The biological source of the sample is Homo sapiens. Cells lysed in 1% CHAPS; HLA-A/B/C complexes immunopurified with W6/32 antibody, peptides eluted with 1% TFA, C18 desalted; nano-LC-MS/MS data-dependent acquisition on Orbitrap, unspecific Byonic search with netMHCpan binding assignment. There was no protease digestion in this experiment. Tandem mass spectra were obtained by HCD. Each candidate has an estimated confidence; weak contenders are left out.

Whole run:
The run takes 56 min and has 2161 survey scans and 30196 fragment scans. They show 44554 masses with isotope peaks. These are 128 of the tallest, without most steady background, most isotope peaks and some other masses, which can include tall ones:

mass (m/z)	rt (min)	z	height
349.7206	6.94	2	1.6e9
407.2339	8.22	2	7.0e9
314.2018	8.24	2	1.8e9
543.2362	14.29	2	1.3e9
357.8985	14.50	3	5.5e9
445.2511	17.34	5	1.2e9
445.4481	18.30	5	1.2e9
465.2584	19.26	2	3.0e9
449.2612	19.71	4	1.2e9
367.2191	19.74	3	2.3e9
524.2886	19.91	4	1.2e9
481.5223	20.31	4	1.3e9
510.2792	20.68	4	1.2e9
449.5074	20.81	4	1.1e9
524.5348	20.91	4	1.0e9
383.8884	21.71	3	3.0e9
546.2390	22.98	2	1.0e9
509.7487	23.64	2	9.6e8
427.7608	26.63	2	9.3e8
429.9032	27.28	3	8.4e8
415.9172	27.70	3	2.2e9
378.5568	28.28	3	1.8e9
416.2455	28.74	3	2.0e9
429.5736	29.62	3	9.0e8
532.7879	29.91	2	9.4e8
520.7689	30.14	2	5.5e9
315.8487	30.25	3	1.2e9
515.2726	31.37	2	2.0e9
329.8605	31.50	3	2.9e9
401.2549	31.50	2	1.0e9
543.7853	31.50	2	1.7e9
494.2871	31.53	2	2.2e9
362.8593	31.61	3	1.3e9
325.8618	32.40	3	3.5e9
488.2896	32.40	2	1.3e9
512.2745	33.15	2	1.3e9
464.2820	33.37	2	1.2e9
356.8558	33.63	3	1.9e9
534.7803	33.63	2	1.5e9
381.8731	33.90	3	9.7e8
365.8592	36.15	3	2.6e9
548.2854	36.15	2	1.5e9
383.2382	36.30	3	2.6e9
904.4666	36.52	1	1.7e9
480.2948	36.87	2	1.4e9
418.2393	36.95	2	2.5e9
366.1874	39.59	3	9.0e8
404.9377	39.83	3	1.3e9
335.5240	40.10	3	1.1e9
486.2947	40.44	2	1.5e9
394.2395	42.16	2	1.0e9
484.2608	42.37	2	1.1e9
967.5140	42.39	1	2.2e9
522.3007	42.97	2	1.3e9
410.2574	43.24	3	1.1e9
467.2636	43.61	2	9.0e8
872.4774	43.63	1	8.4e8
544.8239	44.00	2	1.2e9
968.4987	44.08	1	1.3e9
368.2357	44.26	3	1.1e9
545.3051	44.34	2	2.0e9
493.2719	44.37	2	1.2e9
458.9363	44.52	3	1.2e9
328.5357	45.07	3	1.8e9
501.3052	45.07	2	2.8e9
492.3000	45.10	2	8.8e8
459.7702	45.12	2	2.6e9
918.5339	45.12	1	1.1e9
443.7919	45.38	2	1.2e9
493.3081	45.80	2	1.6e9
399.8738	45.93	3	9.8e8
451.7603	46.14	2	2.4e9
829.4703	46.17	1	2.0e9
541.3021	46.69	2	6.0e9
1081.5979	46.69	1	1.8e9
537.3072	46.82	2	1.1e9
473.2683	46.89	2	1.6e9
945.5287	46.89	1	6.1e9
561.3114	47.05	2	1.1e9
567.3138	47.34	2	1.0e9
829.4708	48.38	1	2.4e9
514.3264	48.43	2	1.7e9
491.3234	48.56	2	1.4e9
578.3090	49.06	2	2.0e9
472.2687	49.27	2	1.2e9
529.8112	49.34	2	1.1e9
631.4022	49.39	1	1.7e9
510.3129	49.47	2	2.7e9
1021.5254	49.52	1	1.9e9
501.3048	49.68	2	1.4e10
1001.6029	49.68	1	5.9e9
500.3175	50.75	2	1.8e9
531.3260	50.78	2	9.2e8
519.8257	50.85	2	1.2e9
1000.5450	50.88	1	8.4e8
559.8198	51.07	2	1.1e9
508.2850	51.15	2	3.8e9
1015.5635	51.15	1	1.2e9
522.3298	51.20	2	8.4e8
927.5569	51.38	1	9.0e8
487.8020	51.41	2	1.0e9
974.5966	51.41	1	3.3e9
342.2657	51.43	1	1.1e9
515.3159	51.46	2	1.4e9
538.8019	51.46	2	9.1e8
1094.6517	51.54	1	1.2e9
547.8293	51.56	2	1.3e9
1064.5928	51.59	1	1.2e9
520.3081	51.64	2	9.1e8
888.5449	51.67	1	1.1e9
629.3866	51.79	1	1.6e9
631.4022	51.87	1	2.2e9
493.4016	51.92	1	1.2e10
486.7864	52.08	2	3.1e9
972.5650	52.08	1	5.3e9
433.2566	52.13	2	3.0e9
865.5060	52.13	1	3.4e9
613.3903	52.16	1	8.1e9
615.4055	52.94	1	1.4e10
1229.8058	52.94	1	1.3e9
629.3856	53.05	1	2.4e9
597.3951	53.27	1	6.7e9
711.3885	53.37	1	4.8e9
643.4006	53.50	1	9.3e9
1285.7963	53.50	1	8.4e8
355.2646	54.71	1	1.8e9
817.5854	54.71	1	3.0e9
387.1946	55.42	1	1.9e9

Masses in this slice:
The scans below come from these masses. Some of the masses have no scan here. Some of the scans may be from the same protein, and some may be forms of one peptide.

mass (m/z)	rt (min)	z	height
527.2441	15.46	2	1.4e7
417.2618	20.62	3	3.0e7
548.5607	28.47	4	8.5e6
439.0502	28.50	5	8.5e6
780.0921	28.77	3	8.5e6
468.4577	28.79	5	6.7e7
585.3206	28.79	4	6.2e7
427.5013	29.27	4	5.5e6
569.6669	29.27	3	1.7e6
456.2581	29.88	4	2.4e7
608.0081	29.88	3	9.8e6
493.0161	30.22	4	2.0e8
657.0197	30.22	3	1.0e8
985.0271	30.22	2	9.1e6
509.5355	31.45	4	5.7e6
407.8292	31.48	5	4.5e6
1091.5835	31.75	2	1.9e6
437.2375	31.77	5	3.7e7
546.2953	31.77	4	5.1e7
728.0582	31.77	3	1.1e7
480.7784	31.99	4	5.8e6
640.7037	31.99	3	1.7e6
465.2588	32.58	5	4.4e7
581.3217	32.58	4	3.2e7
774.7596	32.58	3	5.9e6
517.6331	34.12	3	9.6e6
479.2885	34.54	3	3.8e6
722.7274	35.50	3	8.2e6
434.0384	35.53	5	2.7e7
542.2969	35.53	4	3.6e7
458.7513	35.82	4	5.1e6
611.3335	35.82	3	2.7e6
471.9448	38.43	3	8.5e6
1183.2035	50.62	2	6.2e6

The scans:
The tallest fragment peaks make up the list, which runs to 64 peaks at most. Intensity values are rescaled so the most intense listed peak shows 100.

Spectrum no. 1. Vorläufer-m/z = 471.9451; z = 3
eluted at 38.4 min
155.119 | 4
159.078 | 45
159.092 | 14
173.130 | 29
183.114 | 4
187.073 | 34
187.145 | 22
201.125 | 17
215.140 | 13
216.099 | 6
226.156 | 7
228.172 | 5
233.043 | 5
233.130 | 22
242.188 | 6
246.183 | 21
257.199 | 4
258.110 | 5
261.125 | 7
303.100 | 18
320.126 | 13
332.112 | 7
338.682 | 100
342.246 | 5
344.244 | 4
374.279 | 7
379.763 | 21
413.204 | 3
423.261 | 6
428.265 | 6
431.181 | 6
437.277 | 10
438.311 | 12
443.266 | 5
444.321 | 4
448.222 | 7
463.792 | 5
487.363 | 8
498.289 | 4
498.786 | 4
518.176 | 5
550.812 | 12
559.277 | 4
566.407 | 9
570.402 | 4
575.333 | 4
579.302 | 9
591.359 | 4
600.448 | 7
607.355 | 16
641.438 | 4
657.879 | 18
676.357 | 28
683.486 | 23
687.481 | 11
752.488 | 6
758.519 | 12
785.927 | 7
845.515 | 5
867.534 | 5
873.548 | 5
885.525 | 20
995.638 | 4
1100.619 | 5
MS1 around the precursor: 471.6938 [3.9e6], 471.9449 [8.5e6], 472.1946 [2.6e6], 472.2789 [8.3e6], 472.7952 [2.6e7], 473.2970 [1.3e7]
Proposed sequence: VTLSQPKIVKWD (firm, 98%)
Peak identities: 159.092 imm. W, 173.130 a2, 183.114 b2-H2O, 201.125 b2, 216.099 y3-NH3^2+, 320.126 y2, 438.311 int(PKIV), 443.266 y7^2+, 448.222 y3, 498.289 y8-H2O^2+, 498.786 y8-NH3^2+, 550.812 y9^2+, 566.407 int(PKIVK), 607.355 y10^2+, 657.879 y11^2+, 752.488 int(PKIVKW), 867.534 b8, 885.525 y7, 1100.619 y9

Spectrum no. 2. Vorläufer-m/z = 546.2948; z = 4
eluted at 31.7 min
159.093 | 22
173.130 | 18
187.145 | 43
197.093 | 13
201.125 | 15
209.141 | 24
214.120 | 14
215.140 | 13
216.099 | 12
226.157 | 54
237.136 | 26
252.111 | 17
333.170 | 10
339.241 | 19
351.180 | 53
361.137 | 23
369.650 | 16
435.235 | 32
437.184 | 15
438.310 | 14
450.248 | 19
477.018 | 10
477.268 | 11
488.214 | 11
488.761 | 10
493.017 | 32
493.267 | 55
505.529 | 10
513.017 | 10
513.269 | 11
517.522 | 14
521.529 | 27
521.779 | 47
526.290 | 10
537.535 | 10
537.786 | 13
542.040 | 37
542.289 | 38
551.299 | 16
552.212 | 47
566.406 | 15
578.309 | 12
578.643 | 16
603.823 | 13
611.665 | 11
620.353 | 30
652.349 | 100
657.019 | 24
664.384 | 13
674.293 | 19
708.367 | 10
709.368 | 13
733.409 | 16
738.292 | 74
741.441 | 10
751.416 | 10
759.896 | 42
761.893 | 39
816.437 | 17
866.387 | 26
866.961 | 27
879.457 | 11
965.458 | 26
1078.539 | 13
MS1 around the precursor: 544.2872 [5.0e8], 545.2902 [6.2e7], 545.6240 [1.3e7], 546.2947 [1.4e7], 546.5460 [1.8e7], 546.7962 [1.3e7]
Proposed sequence: VNHVTLSQPKIVKWDRDM[+15.9949] (firm, 99%)
Peak identities: 159.093 imm. W, 173.130 int(VT-CO), 187.145 int(TL-CO), 197.093 b2-NH3, 201.125 int(VT), 209.141 int(HV-CO), 214.120 b2, 215.140 int(TL), 216.099 int(SQ), 226.157 int(PK), 237.136 int(HV), 252.111 int(NH), 333.170 b3-H2O, 339.241 int(PKI), 351.180 b3, 361.137 y5-NH3^2+, 369.650 y5^2+, 435.235 y10^3+, 437.184 y3, 438.310 int(PKIV), 450.248 b4, 488.214 y4-CH4SO, 493.017 y16^4+, 493.267 y16^4+ iso1, 521.529 y17^4+, 521.779 y17^4+ iso1, 542.040 prec-NH3^4+, 542.289 prec-NH3^4+ iso1, 551.299 b5, 552.212 y4, 566.406 int(PKIVK), 578.309 y14^3+, 578.643 y14^3+ iso1, 603.823 y9^2+, 620.353 y10-CH4SO^2+, 652.349 y10^2+, 657.019 y16^3+, 664.384 b6, 674.293 y5-CH4SO, 733.409 b7-H2O, 738.292 y5, 751.416 b7, 759.896 y12^2+, 816.437 y13^2+, 866.387 y6, 866.961 y14^2+, 965.458 y7, 1078.539 y8

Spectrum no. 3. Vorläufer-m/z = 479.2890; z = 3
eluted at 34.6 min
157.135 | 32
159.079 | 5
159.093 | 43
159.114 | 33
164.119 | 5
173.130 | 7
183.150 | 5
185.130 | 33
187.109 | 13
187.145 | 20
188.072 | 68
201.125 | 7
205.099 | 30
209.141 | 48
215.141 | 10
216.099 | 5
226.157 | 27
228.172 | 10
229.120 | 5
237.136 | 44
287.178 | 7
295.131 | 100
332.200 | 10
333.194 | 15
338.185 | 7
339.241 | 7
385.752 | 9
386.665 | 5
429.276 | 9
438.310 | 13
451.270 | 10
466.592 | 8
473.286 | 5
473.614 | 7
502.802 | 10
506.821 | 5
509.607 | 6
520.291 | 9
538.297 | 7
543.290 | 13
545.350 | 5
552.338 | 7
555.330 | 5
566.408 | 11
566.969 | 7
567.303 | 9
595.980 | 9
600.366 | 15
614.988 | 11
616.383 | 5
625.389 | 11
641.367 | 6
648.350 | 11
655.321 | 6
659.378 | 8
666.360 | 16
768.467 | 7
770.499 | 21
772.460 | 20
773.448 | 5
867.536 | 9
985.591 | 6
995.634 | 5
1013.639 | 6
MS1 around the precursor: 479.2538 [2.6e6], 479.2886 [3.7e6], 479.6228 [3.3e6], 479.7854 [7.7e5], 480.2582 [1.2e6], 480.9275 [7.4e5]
Proposed sequence: HVTLSQPKIVKW (firm, 99%)
Peak identities: 159.093 imm. W, 205.099 y1, 209.141 a2, 237.136 b2, 333.194 y2, 338.185 b3, 339.241 int(PKI), 385.752 y6^2+, 438.310 int(PKIV), 451.270 b4, 473.286 prec-H2O^3+, 473.614 prec-NH3^3+, 502.802 b9^2+, 520.291 b5-H2O, 538.297 b5, 545.350 y4, 552.338 b10^2+, 566.408 int(PKIVK), 600.366 y10^2+, 616.383 b11^2+, 648.350 b6-H2O, 666.360 b6, 770.499 y6, 985.591 y8

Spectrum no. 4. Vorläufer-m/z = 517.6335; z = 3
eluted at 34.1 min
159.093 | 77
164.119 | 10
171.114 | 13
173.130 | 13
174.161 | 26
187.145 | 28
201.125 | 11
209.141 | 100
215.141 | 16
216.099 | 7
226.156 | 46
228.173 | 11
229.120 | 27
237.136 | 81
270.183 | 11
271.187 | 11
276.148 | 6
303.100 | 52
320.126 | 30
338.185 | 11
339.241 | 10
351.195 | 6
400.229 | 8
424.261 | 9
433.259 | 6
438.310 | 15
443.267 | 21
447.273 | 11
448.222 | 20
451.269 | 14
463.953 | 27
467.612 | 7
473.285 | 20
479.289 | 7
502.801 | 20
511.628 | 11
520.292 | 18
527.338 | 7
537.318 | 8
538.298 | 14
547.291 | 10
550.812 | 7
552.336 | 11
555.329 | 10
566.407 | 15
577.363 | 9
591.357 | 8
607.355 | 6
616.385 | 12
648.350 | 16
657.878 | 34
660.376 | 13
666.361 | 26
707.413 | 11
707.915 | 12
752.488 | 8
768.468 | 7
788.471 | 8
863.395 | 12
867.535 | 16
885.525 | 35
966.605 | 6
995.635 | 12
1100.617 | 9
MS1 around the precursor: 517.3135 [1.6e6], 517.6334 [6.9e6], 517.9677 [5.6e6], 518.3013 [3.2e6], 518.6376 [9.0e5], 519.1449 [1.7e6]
Against scan 3, this peptide measures about 115.03 Da heavier. Shared peaks include scan 3's b2, b3, b4, b5, b6, b9^2+, b10^2+ and b11^2+. Moved by the same mass, divided by the ion's charge: scan 3's y1 to 320.126 (y2 here), y2 to 448.222 (y3 here), y4 to 660.376 (y5 here), y6 to 885.525 (y7 here), y6^2+ to 443.267 (y7^2+ here).
Proposed sequence: HVTLSQPKIVKWD (firm, 99%)
Peak identities: 159.093 imm. W, 173.130 int(VT-CO), 187.145 int(TL-CO), 201.125 int(VT), 209.141 a2, 215.141 int(TL), 216.099 y3-NH3^2+, 226.156 int(PK), 228.173 int(VK), 237.136 b2, 320.126 y2, 338.185 b3, 339.241 int(PKI), 433.259 b4-H2O, 438.310 int(PKIV), 443.267 y7^2+, 448.222 y3, 451.269 b4, 502.801 b9^2+, 511.628 prec-H2O^3+, 520.292 b5-H2O, 527.338 int(IVKW), 538.298 b5, 547.291 y4, 550.812 y9^2+, 552.336 b10^2+, 566.407 int(PKIVK), 607.355 y10^2+, 616.385 b11^2+, 648.350 b6-H2O, 657.878 y11^2+, 660.376 y5, 666.361 b6, 707.413 y12^2+, 707.915 y12^2+ iso1, 752.488 int(PKIVKW), 788.471 y6, 885.525 y7, 1100.617 y9

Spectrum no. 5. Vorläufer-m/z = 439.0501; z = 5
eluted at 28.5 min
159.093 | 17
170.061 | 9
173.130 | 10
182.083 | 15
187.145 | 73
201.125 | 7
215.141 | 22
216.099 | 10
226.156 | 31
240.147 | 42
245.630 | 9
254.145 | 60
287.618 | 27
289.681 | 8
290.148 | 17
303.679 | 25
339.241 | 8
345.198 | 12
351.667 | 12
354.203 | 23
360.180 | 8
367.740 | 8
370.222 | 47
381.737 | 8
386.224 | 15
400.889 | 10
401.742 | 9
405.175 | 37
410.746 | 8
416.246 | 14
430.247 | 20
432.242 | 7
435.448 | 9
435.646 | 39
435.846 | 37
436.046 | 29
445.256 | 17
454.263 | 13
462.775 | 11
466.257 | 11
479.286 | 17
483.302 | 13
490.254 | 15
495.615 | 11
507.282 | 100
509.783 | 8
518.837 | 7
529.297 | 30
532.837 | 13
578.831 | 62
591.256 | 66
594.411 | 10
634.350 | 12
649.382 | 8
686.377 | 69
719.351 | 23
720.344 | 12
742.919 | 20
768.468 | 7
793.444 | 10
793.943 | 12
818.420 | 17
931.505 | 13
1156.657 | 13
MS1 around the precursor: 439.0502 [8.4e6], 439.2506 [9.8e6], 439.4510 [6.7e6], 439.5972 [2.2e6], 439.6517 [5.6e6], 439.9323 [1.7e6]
Proposed sequence: RVNHVTLSQPKIVKWDRD (firm, 99%)
Peak identities: 159.093 imm. W, 173.130 int(VT-CO), 187.145 int(TL-CO), 201.125 int(VT), 215.141 int(TL), 216.099 int(SQ), 226.156 int(PK), 245.630 b4-NH3^2+, 254.145 b4^2+, 287.618 y4-NH3^2+, 290.148 y2, 303.679 b5^2+, 339.241 int(PKI), 345.198 b6-H2O^2+, 351.667 y5-NH3^2+, 354.203 b6^2+, 360.180 y5^2+, 370.222 b3, 386.224 y9^3+, 401.742 b7-H2O^2+, 405.175 y3, 410.746 b7^2+, 435.448 prec-H2O^5+, 435.646 prec-NH3^5+, 435.846 prec-NH3^5+ iso1, 436.046 prec-NH3^5+ iso2, 445.256 b8-H2O^2+, 454.263 b8^2+, 466.257 y7^2+, 479.286 a4, 490.254 b4-NH3, 495.615 y12^3+, 507.282 b4, 509.783 b9-NH3^2+, 529.297 y13^3+, 578.831 y9^2+, 591.256 y4, 634.350 y10-NH3^2+, 686.377 y11^2+, 719.351 y5, 742.919 y12^2+, 793.444 y13^2+, 793.943 y13^2+ iso1, 818.420 y6, 931.505 y7, 1156.657 y9

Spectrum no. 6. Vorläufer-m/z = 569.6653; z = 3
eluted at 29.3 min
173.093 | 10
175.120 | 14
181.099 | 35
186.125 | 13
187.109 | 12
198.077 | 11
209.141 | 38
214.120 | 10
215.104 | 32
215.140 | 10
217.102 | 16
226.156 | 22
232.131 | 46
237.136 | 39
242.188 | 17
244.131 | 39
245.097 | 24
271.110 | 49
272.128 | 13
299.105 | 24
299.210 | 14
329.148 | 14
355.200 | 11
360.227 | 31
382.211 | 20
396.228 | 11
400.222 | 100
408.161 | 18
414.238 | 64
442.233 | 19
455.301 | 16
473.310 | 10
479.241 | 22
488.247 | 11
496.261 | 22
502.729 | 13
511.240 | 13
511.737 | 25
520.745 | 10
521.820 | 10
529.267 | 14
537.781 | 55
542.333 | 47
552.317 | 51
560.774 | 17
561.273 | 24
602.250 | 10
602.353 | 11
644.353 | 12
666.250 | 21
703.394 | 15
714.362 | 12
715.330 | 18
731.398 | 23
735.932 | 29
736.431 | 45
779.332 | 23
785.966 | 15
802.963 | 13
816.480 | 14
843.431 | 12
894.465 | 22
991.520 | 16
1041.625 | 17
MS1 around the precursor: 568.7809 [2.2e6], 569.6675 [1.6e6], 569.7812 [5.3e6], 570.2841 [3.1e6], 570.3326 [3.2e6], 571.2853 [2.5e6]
Relative to scan 4, this peptide measures about 156.10 Da heavier. Shared peaks include that scan's b2. Shifted by that mass, divided by the ion's charge: scan 4's y4 to 703.394 (y5 here), y5 to 816.480 (y6 here), y7 to 1041.625 (y8 here), y11^2+ to 735.932 (y12^2+ here).
Proposed sequence: HVTLSQPKIVKWDR (good, 90%)
Peak identities: 175.120 y1, 209.141 a2, 237.136 b2, 382.211 b7^2+, 703.394 y5, 735.932 y12^2+, 736.431 y12^2+ iso1, 816.480 y6, 1041.625 y8

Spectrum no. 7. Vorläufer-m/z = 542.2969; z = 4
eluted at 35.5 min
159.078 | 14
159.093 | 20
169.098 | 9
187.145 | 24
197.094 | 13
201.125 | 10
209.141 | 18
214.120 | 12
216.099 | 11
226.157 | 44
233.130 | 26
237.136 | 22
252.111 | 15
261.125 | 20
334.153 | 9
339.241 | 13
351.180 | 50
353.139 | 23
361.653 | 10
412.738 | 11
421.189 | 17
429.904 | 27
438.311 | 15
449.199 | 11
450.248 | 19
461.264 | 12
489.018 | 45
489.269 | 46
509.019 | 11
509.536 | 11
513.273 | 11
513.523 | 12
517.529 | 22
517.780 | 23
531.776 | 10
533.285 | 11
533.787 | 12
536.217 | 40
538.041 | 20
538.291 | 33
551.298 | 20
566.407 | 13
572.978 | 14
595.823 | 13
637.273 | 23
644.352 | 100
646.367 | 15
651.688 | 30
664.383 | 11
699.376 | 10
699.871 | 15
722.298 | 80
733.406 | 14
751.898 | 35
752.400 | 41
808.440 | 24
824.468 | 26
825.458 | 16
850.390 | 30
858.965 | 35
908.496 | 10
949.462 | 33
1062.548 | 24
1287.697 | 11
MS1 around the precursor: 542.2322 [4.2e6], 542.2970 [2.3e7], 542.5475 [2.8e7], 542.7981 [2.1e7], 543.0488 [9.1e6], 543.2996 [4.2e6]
Against scan 2, the neutral mass is about 15.99 Da lighter. The peaks in common include scan 2's b2, b3, b4, b5 and b6. Shifted by that mass, divided by the ion's charge: scan 2's y3 to 421.189, y4 to 536.217, y5 to 722.298, y5^2+ to 361.653, y6 to 850.390.
Proposed sequence: VNHVTLSQPKIVKWDRDM (firm, 99%)
Peak identities: 159.093 imm. W, 197.094 b2-NH3, 201.125 int(VT), 209.141 int(HV-CO), 214.120 b2, 216.099 int(SQ), 226.157 int(PK), 237.136 int(HV), 252.111 int(NH), 334.153 b3-NH3, 339.241 int(PKI), 351.180 b3, 353.139 y5-NH3^2+, 361.653 y5^2+, 421.189 y3, 429.904 y10^3+, 438.311 int(PKIV), 450.248 b4, 489.018 y16^4+, 489.269 y16^4+ iso1, 517.529 y17^4+, 517.780 y17^4+ iso1, 531.776 y8^2+, 533.285 b5-H2O, 536.217 y4, 538.041 prec-NH3^4+, 538.291 prec-NH3^4+ iso1, 551.298 b5, 566.407 int(PKIVK), 572.978 y14^3+, 595.823 y9^2+, 644.352 y10^2+, 646.367 b6-H2O, 651.688 y16^3+, 664.383 b6, 699.376 y11-H2O^2+, 699.871 y11-NH3^2+, 722.298 y5, 733.406 b7-H2O, 751.898 y12^2+, 752.400 y12^2+ iso1, 808.440 y13^2+, 850.390 y6, 858.965 y14^2+, 908.496 y15^2+, 949.462 y7, 1062.548 y8, 1287.697 y10

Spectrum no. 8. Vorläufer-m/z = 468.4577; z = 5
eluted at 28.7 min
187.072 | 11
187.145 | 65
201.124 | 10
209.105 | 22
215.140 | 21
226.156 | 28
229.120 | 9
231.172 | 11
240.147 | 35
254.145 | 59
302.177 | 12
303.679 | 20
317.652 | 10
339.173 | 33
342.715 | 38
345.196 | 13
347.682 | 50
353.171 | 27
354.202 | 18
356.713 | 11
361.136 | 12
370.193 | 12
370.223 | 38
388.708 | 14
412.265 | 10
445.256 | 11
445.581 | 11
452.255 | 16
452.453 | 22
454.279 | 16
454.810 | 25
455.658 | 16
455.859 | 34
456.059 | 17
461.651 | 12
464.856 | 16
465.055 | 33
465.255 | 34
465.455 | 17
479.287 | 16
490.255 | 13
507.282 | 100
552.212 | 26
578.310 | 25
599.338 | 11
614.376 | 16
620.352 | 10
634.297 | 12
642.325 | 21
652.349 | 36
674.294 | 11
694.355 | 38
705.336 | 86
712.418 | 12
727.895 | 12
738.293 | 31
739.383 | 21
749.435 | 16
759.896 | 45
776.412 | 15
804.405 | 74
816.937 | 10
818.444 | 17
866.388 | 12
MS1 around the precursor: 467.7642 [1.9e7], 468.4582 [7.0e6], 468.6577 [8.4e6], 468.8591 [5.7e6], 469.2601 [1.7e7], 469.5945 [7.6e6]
Compared with scan 2, this peptide measures about 156.10 Da heavier. Recurring here: scan 2's y4, y5, y6, y10^2+, y12^2+ and y14^3+. Moved by the same mass: that scan's b2 to 370.223 (b3 here), b3 to 507.282 (b4 here).
Proposed sequence: RVNHVTLSQPKIVKWDRDM[+15.9949] (firm, 99%)
Peak identities: 254.145 b4^2+, 303.679 b5^2+, 345.196 b6-H2O^2+, 354.202 b6^2+, 361.136 y5-NH3^2+, 370.223 b3, 445.256 b8-H2O^2+, 455.658 prec-CH4SO^5+, 455.859 prec-CH4SO^5+ iso1, 456.059 prec-CH4SO^5+ iso2, 464.856 prec-H2O^5+, 465.055 prec-NH3^5+, 465.255 prec-NH3^5+ iso1, 465.455 prec-NH3^5+ iso2, 479.287 a4, 490.255 b4-NH3, 507.282 b4, 552.212 y4, 578.310 y14^3+, 620.352 y10-CH4SO^2+, 652.349 y10^2+, 674.294 y5-CH4SO, 727.895 y12-CH4SO^2+, 738.293 y5, 759.896 y12^2+, 866.388 y6

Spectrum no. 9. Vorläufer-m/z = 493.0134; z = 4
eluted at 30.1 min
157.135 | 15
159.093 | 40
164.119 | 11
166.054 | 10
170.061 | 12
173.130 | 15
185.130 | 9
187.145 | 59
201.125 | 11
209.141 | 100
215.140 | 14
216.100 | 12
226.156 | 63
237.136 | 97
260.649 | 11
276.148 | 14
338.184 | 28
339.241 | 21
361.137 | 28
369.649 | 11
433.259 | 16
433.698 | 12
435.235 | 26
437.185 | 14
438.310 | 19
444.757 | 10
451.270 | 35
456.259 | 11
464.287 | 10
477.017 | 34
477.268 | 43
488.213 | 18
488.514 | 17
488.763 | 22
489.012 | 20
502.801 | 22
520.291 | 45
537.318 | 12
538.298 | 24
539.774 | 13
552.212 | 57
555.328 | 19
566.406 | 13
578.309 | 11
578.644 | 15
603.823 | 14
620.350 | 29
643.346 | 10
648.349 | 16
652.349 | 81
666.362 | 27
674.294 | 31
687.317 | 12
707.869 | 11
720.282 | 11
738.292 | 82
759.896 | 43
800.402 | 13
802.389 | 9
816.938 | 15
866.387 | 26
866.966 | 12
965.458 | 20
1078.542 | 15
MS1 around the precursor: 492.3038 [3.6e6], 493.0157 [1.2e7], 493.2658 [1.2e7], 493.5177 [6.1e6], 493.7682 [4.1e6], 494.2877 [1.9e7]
Against scan 2, this peptide measures about 213.13 Da lighter. Shared peaks include that scan's y7, y8, y9^2+, y10^2+, y10^3+, y12^2+, y14^2+ and y14^3+. Moved by the same mass: that scan's b6 to 451.270 (b4 here), b7 to 538.298 (b5 here).
Proposed sequence: HVTLSQPKIVKWDRDM[+15.9949] (good, 90%)
Peak identities: 159.093 imm. W, 166.054 y1, 173.130 int(VT-CO), 187.145 int(TL-CO), 201.125 int(VT), 209.141 a2, 215.140 int(TL), 216.100 int(SQ), 226.156 int(PK), 237.136 b2, 260.649 b5-H2O^2+, 338.184 b3, 339.241 int(PKI), 361.137 y5-NH3^2+, 369.649 y5^2+, 433.259 b4-H2O, 433.698 y6^2+, 435.235 y10^3+, 437.185 y3, 438.310 int(PKIV), 451.270 b4, 477.017 prec-CH4SO^4+, 477.268 prec-CH4SO^4+ iso1, 488.213 y4-CH4SO, 488.514 prec-H2O^4+, 488.763 prec-NH3^4+, 489.012 prec-NH3^4+ iso1, 502.801 b9^2+, 520.291 b5-H2O, 538.298 b5, 539.774 y8^2+, 552.212 y4, 566.406 int(PKIVK), 578.309 y14^3+, 578.644 y14^3+ iso1, 603.823 y9^2+, 620.350 y10-CH4SO^2+, 643.346 y10-H2O^2+, 648.349 b6-H2O, 652.349 y10^2+, 666.362 b6, 674.294 y5-CH4SO, 707.869 y11-NH3^2+, 720.282 y5-H2O, 738.292 y5, 759.896 y12^2+, 802.389 y6-CH4SO, 866.387 y6, 866.966 y14^2+, 965.458 y7, 1078.542 y8

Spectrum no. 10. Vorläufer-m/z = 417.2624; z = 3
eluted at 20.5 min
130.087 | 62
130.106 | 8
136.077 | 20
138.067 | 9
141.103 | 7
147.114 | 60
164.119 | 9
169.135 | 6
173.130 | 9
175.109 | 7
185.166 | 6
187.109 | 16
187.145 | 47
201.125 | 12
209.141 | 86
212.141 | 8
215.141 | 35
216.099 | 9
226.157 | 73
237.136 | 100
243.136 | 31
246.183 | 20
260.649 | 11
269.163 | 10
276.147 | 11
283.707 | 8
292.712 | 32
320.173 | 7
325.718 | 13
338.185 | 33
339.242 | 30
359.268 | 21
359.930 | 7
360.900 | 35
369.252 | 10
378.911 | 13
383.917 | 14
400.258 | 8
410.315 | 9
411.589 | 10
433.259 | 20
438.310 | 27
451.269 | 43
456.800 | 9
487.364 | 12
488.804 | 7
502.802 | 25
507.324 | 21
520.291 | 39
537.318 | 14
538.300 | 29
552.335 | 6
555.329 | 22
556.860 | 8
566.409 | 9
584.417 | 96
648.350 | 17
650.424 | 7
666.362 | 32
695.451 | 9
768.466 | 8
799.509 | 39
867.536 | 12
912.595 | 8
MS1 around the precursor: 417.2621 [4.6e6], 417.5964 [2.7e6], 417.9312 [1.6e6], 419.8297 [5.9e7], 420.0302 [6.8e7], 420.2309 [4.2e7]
Relative to scan 3, the neutral mass is about 186.08 Da lighter. The peaks in common include that scan's b2, b3, b4, b5, b6, b9^2+ and b10^2+. Moved by the same mass, divided by the ion's charge: scan 3's y2 to 147.114 (y1 here), y4 to 359.268 (y3 here), y6 to 584.417 (y5 here), y6^2+ to 292.712 (y5^2+ here), y8 to 799.509 (y7 here).
Proposed sequence: HVTLSQPKIVK (firm, 99%)
Peak identities: 130.087 y1-NH3, 147.114 y1, 173.130 int(VT-CO), 187.145 int(TL-CO), 201.125 int(VT), 209.141 a2, 215.141 int(TL), 216.099 int(SQ), 226.157 int(PK), 237.136 b2, 246.183 y2, 260.649 b5-H2O^2+, 292.712 y5^2+, 320.173 b3-H2O, 338.185 b3, 339.242 int(PKI), 359.268 y3, 400.258 y7^2+, 411.589 prec-NH3^3+, 433.259 b4-H2O, 438.310 int(PKIV), 451.269 b4, 456.800 y8^2+, 487.364 y4, 502.802 b9^2+, 507.324 y9^2+, 520.291 b5-H2O, 538.300 b5, 552.335 b10^2+, 556.860 y10^2+, 584.417 y5, 648.350 b6-H2O, 666.362 b6, 695.451 y6-NH3, 799.509 y7, 912.595 y8

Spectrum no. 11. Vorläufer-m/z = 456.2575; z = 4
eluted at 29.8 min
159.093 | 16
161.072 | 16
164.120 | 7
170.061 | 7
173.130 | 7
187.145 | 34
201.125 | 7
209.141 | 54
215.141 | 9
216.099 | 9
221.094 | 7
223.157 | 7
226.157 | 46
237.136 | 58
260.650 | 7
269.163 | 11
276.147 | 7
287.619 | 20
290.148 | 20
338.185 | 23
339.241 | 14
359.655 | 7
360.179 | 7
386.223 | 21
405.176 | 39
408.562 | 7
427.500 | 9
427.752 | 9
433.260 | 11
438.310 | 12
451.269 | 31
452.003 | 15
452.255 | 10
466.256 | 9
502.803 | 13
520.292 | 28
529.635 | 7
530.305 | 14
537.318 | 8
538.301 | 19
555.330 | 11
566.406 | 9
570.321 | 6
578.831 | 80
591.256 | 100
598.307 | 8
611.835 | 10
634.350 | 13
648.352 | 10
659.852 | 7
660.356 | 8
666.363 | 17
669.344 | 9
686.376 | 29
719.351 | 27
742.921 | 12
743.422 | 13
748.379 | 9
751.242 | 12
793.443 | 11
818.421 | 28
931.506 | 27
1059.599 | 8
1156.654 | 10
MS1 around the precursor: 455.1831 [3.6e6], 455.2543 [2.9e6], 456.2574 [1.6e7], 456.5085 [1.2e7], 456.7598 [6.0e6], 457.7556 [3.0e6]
Relative to scan 6, this peptide measures about 115.03 Da heavier. Recurring here: that scan's b2. Shifted by that mass, divided by the ion's charge: that scan's y1 to 290.148 (y2 here), y5 to 818.421 (y6 here), y6 to 931.506 (y7 here), y8 to 1156.654 (y9 here), y12^2+ to 793.443 (y13^2+ here).
Proposed sequence: HVTLSQPKIVKWDRD (firm, 99%)
Peak identities: 159.093 imm. W, 173.130 int(VT-CO), 187.145 int(TL-CO), 201.125 int(VT), 209.141 a2, 215.141 int(TL), 216.099 int(SQ), 226.157 int(PK), 237.136 b2, 260.650 b5-H2O^2+, 287.619 y4-NH3^2+, 290.148 y2, 338.185 b3, 339.241 int(PKI), 360.179 y5^2+, 386.223 y9^3+, 405.176 y3, 433.260 b4-H2O, 438.310 int(PKIV), 451.269 b4, 452.003 prec-NH3^4+, 452.255 prec-NH3^4+ iso1, 466.256 y7^2+, 502.803 b9^2+, 520.292 b5-H2O, 530.305 y8^2+, 538.301 b5, 566.406 int(PKIVK), 570.321 y9-NH3^2+, 578.831 y9^2+, 591.256 y4, 634.350 y10-NH3^2+, 648.352 b6-H2O, 666.363 b6, 686.376 y11^2+, 719.351 y5, 742.921 y12^2+, 743.422 y12^2+ iso1, 793.443 y13^2+, 818.421 y6, 931.506 y7, 1059.599 y8, 1156.654 y9

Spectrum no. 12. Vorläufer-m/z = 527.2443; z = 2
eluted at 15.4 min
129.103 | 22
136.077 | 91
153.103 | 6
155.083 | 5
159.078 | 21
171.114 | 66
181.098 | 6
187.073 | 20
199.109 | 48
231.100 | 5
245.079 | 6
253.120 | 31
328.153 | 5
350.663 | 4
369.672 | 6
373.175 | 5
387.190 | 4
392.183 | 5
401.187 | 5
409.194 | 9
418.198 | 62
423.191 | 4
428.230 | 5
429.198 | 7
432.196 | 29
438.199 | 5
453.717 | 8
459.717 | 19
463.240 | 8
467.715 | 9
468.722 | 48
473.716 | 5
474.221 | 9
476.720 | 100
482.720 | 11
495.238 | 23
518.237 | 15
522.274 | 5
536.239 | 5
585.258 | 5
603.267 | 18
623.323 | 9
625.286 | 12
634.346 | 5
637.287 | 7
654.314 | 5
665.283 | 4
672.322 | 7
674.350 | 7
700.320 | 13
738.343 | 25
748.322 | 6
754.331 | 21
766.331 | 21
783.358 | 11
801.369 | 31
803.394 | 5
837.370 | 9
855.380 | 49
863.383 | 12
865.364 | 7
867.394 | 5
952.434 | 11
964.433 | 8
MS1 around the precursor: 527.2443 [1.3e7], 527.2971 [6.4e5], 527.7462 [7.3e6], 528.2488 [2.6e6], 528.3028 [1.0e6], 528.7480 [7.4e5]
Proposed sequence: TPTEKDEYA (firm, 99%)
Peak identities: 136.077 imm. Y, 171.114 a2, 181.098 b2-H2O, 199.109 b2, 231.100 int(TE), 245.079 int(DE), 253.120 y2, 328.153 b6-NH3^2+, 373.175 int(EKD), 392.183 b7-H2O^2+, 401.187 b7^2+, 429.198 b4, 467.715 y8-H2O^2+, 473.716 b8-H2O^2+, 474.221 int(TEKD), 476.720 y8^2+, 482.720 b8^2+, 518.237 prec-H2O^2+, 536.239 int(KDEY), 625.286 y5, 654.314 b6-H2O, 672.322 b6, 700.320 int(PTEKDE), 754.331 y6, 783.358 b7-H2O, 801.369 b7, 837.370 y7-H2O, 855.380 y7, 952.434 y8, 964.433 b8

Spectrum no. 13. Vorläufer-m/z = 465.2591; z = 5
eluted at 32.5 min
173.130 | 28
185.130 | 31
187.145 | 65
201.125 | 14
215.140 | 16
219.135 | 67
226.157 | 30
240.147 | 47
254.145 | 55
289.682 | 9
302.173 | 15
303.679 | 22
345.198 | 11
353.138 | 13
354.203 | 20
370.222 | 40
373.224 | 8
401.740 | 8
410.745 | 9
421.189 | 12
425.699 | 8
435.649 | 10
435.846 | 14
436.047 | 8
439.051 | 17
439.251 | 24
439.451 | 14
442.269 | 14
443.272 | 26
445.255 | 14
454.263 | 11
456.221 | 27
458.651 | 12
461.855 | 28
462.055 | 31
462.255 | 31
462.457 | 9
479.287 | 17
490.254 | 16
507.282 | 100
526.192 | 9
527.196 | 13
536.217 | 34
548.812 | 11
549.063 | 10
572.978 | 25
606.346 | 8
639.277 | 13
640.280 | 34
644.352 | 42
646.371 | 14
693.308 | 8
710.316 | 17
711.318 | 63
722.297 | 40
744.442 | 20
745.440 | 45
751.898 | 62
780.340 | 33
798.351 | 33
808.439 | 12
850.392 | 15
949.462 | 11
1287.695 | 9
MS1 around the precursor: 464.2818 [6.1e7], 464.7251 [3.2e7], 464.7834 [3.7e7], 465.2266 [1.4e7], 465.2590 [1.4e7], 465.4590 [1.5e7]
Relative to scan 8, this peptide measures about 15.99 Da lighter. Shared peaks include scan 8's b3, b4, b4^2+, b5^2+ and b6^2+. Moved by the same mass, divided by the ion's charge: scan 8's y4 to 536.217, y5 to 722.297, y6 to 850.392, y10^2+ to 644.352, y12^2+ to 751.898.
Proposed sequence: RVNHVTLSQPKIVKWDRDM (firm, 99%)
Peak identities: 173.130 int(VT-CO), 187.145 int(TL-CO), 201.125 int(VT), 215.140 int(TL), 226.157 int(PK), 254.145 b4^2+, 302.173 int(TLS), 303.679 b5^2+, 345.198 b6-H2O^2+, 353.138 y5-NH3^2+, 354.203 b6^2+, 370.222 b3, 401.740 b7-H2O^2+, 410.745 b7^2+, 421.189 y3, 425.699 y6^2+, 445.255 b8-H2O^2+, 454.263 b8^2+, 461.855 prec-NH3^5+, 462.055 prec-NH3^5+ iso1, 462.255 prec-NH3^5+ iso2, 462.457 prec-NH3^5+ iso3, 479.287 a4, 490.254 b4-NH3, 507.282 b4, 536.217 y4, 572.978 y14^3+, 606.346 b5, 644.352 y10^2+, 722.297 y5, 751.898 y12^2+, 808.439 y13^2+, 850.392 y6, 949.462 y7, 1287.695 y10

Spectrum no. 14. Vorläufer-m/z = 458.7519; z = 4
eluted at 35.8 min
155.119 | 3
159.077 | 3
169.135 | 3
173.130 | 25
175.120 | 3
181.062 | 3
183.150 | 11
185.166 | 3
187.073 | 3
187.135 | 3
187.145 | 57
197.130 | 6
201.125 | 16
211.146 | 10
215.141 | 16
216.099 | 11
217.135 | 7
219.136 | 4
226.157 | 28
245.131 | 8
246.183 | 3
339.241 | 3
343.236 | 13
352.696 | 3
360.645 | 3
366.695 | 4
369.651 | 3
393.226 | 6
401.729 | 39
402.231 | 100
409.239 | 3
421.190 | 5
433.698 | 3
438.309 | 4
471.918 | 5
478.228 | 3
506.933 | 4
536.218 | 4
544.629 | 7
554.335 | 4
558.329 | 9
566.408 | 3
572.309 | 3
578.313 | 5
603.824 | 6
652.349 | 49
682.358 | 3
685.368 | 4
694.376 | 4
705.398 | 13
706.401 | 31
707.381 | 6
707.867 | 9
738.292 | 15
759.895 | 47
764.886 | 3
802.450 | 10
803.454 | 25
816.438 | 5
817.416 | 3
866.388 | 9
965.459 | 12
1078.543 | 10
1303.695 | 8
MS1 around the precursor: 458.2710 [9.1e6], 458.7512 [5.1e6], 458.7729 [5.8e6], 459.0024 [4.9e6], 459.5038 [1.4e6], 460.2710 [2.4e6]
Compared with scan 9, this peptide measures about 137.05 Da lighter. The peaks in common include scan 9's y6, y6^2+, y7, y8, y9^2+, y10^2+, y12^2+ and y14^3+.
Proposed sequence: VTLSQPKIVKW[+15.9949]DRDM (good, 95%)
Peak identities: 173.130 a2, 201.125 b2, 339.241 int(PKI), 360.645 y5-H2O^2+, 369.651 y5^2+, 421.190 y3, 433.698 y6^2+, 438.309 int(PKIV), 506.933 y12^3+, 536.218 y4, 544.629 y13^3+, 566.408 int(PKIVK), 578.313 y14^3+, 603.824 y9^2+, 652.349 y10^2+, 706.401 b12^2+, 707.381 y11-H2O^2+, 707.867 y11-NH3^2+, 738.292 y5, 759.895 y12^2+, 816.438 y13^2+, 866.388 y6, 965.459 y7, 1078.543 y8, 1303.695 y10

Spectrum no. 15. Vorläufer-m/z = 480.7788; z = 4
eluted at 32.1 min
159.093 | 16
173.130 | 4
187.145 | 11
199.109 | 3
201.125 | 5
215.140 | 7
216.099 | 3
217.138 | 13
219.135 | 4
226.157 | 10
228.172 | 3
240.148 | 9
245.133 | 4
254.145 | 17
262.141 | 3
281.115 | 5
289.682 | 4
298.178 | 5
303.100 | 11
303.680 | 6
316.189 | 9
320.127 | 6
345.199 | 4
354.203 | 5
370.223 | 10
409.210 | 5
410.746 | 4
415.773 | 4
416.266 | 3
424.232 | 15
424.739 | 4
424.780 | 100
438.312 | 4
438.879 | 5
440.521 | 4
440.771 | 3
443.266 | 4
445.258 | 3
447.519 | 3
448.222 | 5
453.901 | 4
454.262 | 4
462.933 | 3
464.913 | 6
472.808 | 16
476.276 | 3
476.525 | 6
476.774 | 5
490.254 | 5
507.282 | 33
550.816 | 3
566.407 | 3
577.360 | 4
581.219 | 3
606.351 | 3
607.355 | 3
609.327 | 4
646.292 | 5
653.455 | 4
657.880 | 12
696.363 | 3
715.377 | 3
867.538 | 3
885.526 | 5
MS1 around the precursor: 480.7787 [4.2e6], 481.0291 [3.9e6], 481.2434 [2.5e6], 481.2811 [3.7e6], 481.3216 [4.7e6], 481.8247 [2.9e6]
Relative to scan 5, this peptide measures about 271.13 Da lighter. Shared peaks include that scan's b3, b4, b4^2+, b5^2+, b6^2+, b7^2+ and b8^2+. Shifted by that mass, divided by the ion's charge: that scan's y4 to 320.127 (y2 here), y5 to 448.222 (y3 here), y9 to 885.526 (y7 here), y9^2+ to 443.266 (y7^2+ here), y11^2+ to 550.816 (y9^2+ here).
Proposed sequence: RVNHVTLSQPKIVKWD (firm, 99%)
Peak identities: 159.093 imm. W, 216.099 y3-NH3^2+, 254.145 b4^2+, 303.680 b5^2+, 320.127 y2, 345.199 b6-H2O^2+, 354.203 b6^2+, 370.223 b3, 410.746 b7^2+, 438.312 int(PKIV), 443.266 y7^2+, 445.258 b8-H2O^2+, 448.222 y3, 454.262 b8^2+, 476.276 prec-H2O^4+, 476.525 prec-NH3^4+, 476.774 prec-NH3^4+ iso1, 490.254 b4-NH3, 507.282 b4, 550.816 y9^2+, 566.407 int(PKIVK), 606.351 b5, 607.355 y10^2+, 657.880 y11^2+, 885.526 y7

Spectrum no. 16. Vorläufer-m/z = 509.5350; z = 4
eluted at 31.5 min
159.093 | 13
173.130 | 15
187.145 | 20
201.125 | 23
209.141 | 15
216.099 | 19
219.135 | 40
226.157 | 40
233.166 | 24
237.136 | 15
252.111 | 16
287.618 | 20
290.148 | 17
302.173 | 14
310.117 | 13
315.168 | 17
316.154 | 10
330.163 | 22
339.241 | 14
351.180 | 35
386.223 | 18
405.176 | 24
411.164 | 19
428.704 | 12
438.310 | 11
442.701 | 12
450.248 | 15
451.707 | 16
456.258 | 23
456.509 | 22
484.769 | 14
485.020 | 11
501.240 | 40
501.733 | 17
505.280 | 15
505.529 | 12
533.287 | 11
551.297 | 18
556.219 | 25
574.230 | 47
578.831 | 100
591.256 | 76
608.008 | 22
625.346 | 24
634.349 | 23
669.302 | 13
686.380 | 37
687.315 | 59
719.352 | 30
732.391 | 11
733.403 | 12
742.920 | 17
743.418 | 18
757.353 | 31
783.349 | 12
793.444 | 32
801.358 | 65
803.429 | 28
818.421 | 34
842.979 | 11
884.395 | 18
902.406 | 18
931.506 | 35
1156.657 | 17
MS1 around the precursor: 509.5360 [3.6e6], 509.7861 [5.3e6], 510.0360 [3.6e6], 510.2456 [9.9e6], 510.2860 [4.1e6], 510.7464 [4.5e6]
Relative to scan 7, this peptide measures about 131.05 Da lighter. The peaks in common include that scan's b3, b4 and b5. Shifted by that mass: that scan's y3 to 290.148 (y2 here), y4 to 405.176 (y3 here), y5 to 591.256 (y4 here), y6 to 719.352 (y5 here), y7 to 818.421 (y6 here).
Proposed sequence: VNHVTLSQPKIVKWDRD (firm, 99%)
Peak identities: 159.093 imm. W, 173.130 int(VT-CO), 201.125 int(VT), 209.141 int(HV-CO), 216.099 int(SQ), 226.157 int(PK), 237.136 int(HV), 252.111 int(NH), 287.618 y4-NH3^2+, 290.148 y2, 302.173 int(TLS), 339.241 int(PKI), 351.180 b3, 386.223 y9^3+, 405.176 y3, 438.310 int(PKIV), 450.248 b4, 456.258 y15^4+, 456.509 y15^4+ iso1, 484.769 y16^4+, 485.020 y16^4+ iso1, 505.280 prec-NH3^4+, 505.529 prec-NH3^4+ iso1, 533.287 b5-H2O, 551.297 b5, 574.230 y4-NH3, 578.831 y9^2+, 591.256 y4, 608.008 y15^3+, 634.349 y10-NH3^2+, 686.380 y11^2+, 719.352 y5, 733.403 b7-H2O, 742.920 y12^2+, 743.418 y12^2+ iso1, 793.444 y13^2+, 818.421 y6, 842.979 y14^2+, 931.506 y7, 1156.657 y9

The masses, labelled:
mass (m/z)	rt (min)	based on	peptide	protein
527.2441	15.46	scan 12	TPTEKDEYA	B2M
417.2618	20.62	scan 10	HVTLSQPKIVK	B2M
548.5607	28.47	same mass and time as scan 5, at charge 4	RVNHVTLSQPKIVKWDRD	B2M
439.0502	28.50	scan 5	RVNHVTLSQPKIVKWDRD	B2M
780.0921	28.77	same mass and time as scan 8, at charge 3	RVNHVTLSQPKIVKWDRDM[+15.9949]	B2M
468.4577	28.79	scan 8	RVNHVTLSQPKIVKWDRDM[+15.9949]	B2M
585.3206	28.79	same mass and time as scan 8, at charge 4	RVNHVTLSQPKIVKWDRDM[+15.9949]	B2M
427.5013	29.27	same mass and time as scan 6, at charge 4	HVTLSQPKIVKWDR	B2M
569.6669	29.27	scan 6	HVTLSQPKIVKWDR	B2M
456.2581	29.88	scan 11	HVTLSQPKIVKWDRD	B2M
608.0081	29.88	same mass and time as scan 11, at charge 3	HVTLSQPKIVKWDRD	B2M
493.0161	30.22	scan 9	HVTLSQPKIVKWDRDM[+15.9949]	B2M
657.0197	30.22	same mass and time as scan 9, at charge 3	HVTLSQPKIVKWDRDM[+15.9949]	B2M
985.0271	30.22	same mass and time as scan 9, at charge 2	HVTLSQPKIVKWDRDM[+15.9949]	B2M
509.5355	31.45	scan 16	VNHVTLSQPKIVKWDRD	B2M
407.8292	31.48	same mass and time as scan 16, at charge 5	VNHVTLSQPKIVKWDRD	B2M
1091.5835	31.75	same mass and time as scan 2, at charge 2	VNHVTLSQPKIVKWDRDM[+15.9949]	B2M
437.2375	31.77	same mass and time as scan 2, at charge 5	VNHVTLSQPKIVKWDRDM[+15.9949]	B2M
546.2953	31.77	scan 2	VNHVTLSQPKIVKWDRDM[+15.9949]	B2M
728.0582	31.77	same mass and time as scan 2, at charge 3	VNHVTLSQPKIVKWDRDM[+15.9949]	B2M
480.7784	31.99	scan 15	RVNHVTLSQPKIVKWD	B2M
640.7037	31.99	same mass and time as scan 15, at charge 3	RVNHVTLSQPKIVKWD	B2M
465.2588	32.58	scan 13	RVNHVTLSQPKIVKWDRDM	B2M
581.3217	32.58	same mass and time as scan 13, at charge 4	RVNHVTLSQPKIVKWDRDM	B2M
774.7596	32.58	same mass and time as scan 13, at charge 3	RVNHVTLSQPKIVKWDRDM	B2M
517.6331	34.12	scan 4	HVTLSQPKIVKWD	B2M
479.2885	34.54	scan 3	HVTLSQPKIVKW	B2M
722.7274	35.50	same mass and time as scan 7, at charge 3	VNHVTLSQPKIVKWDRDM	B2M
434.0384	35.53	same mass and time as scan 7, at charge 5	VNHVTLSQPKIVKWDRDM	B2M
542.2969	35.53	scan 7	VNHVTLSQPKIVKWDRDM	B2M
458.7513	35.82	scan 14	VTLSQPKIVKW[+15.9949]DRDM	B2M
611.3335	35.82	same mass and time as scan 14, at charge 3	VTLSQPKIVKW[+15.9949]DRDM	B2M
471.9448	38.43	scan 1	VTLSQPKIVKWD	B2M
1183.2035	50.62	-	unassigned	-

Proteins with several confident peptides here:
- Scans 1, 2, 3, 4, 5, 6, 7, 8, 9, 10, 11, 12, 13, 14, 15 and 16: 14 peptides of Beta-2-microglobulin (B2M, P61769). These scans cover residues 91-99 and 101-119 of its 119 residues.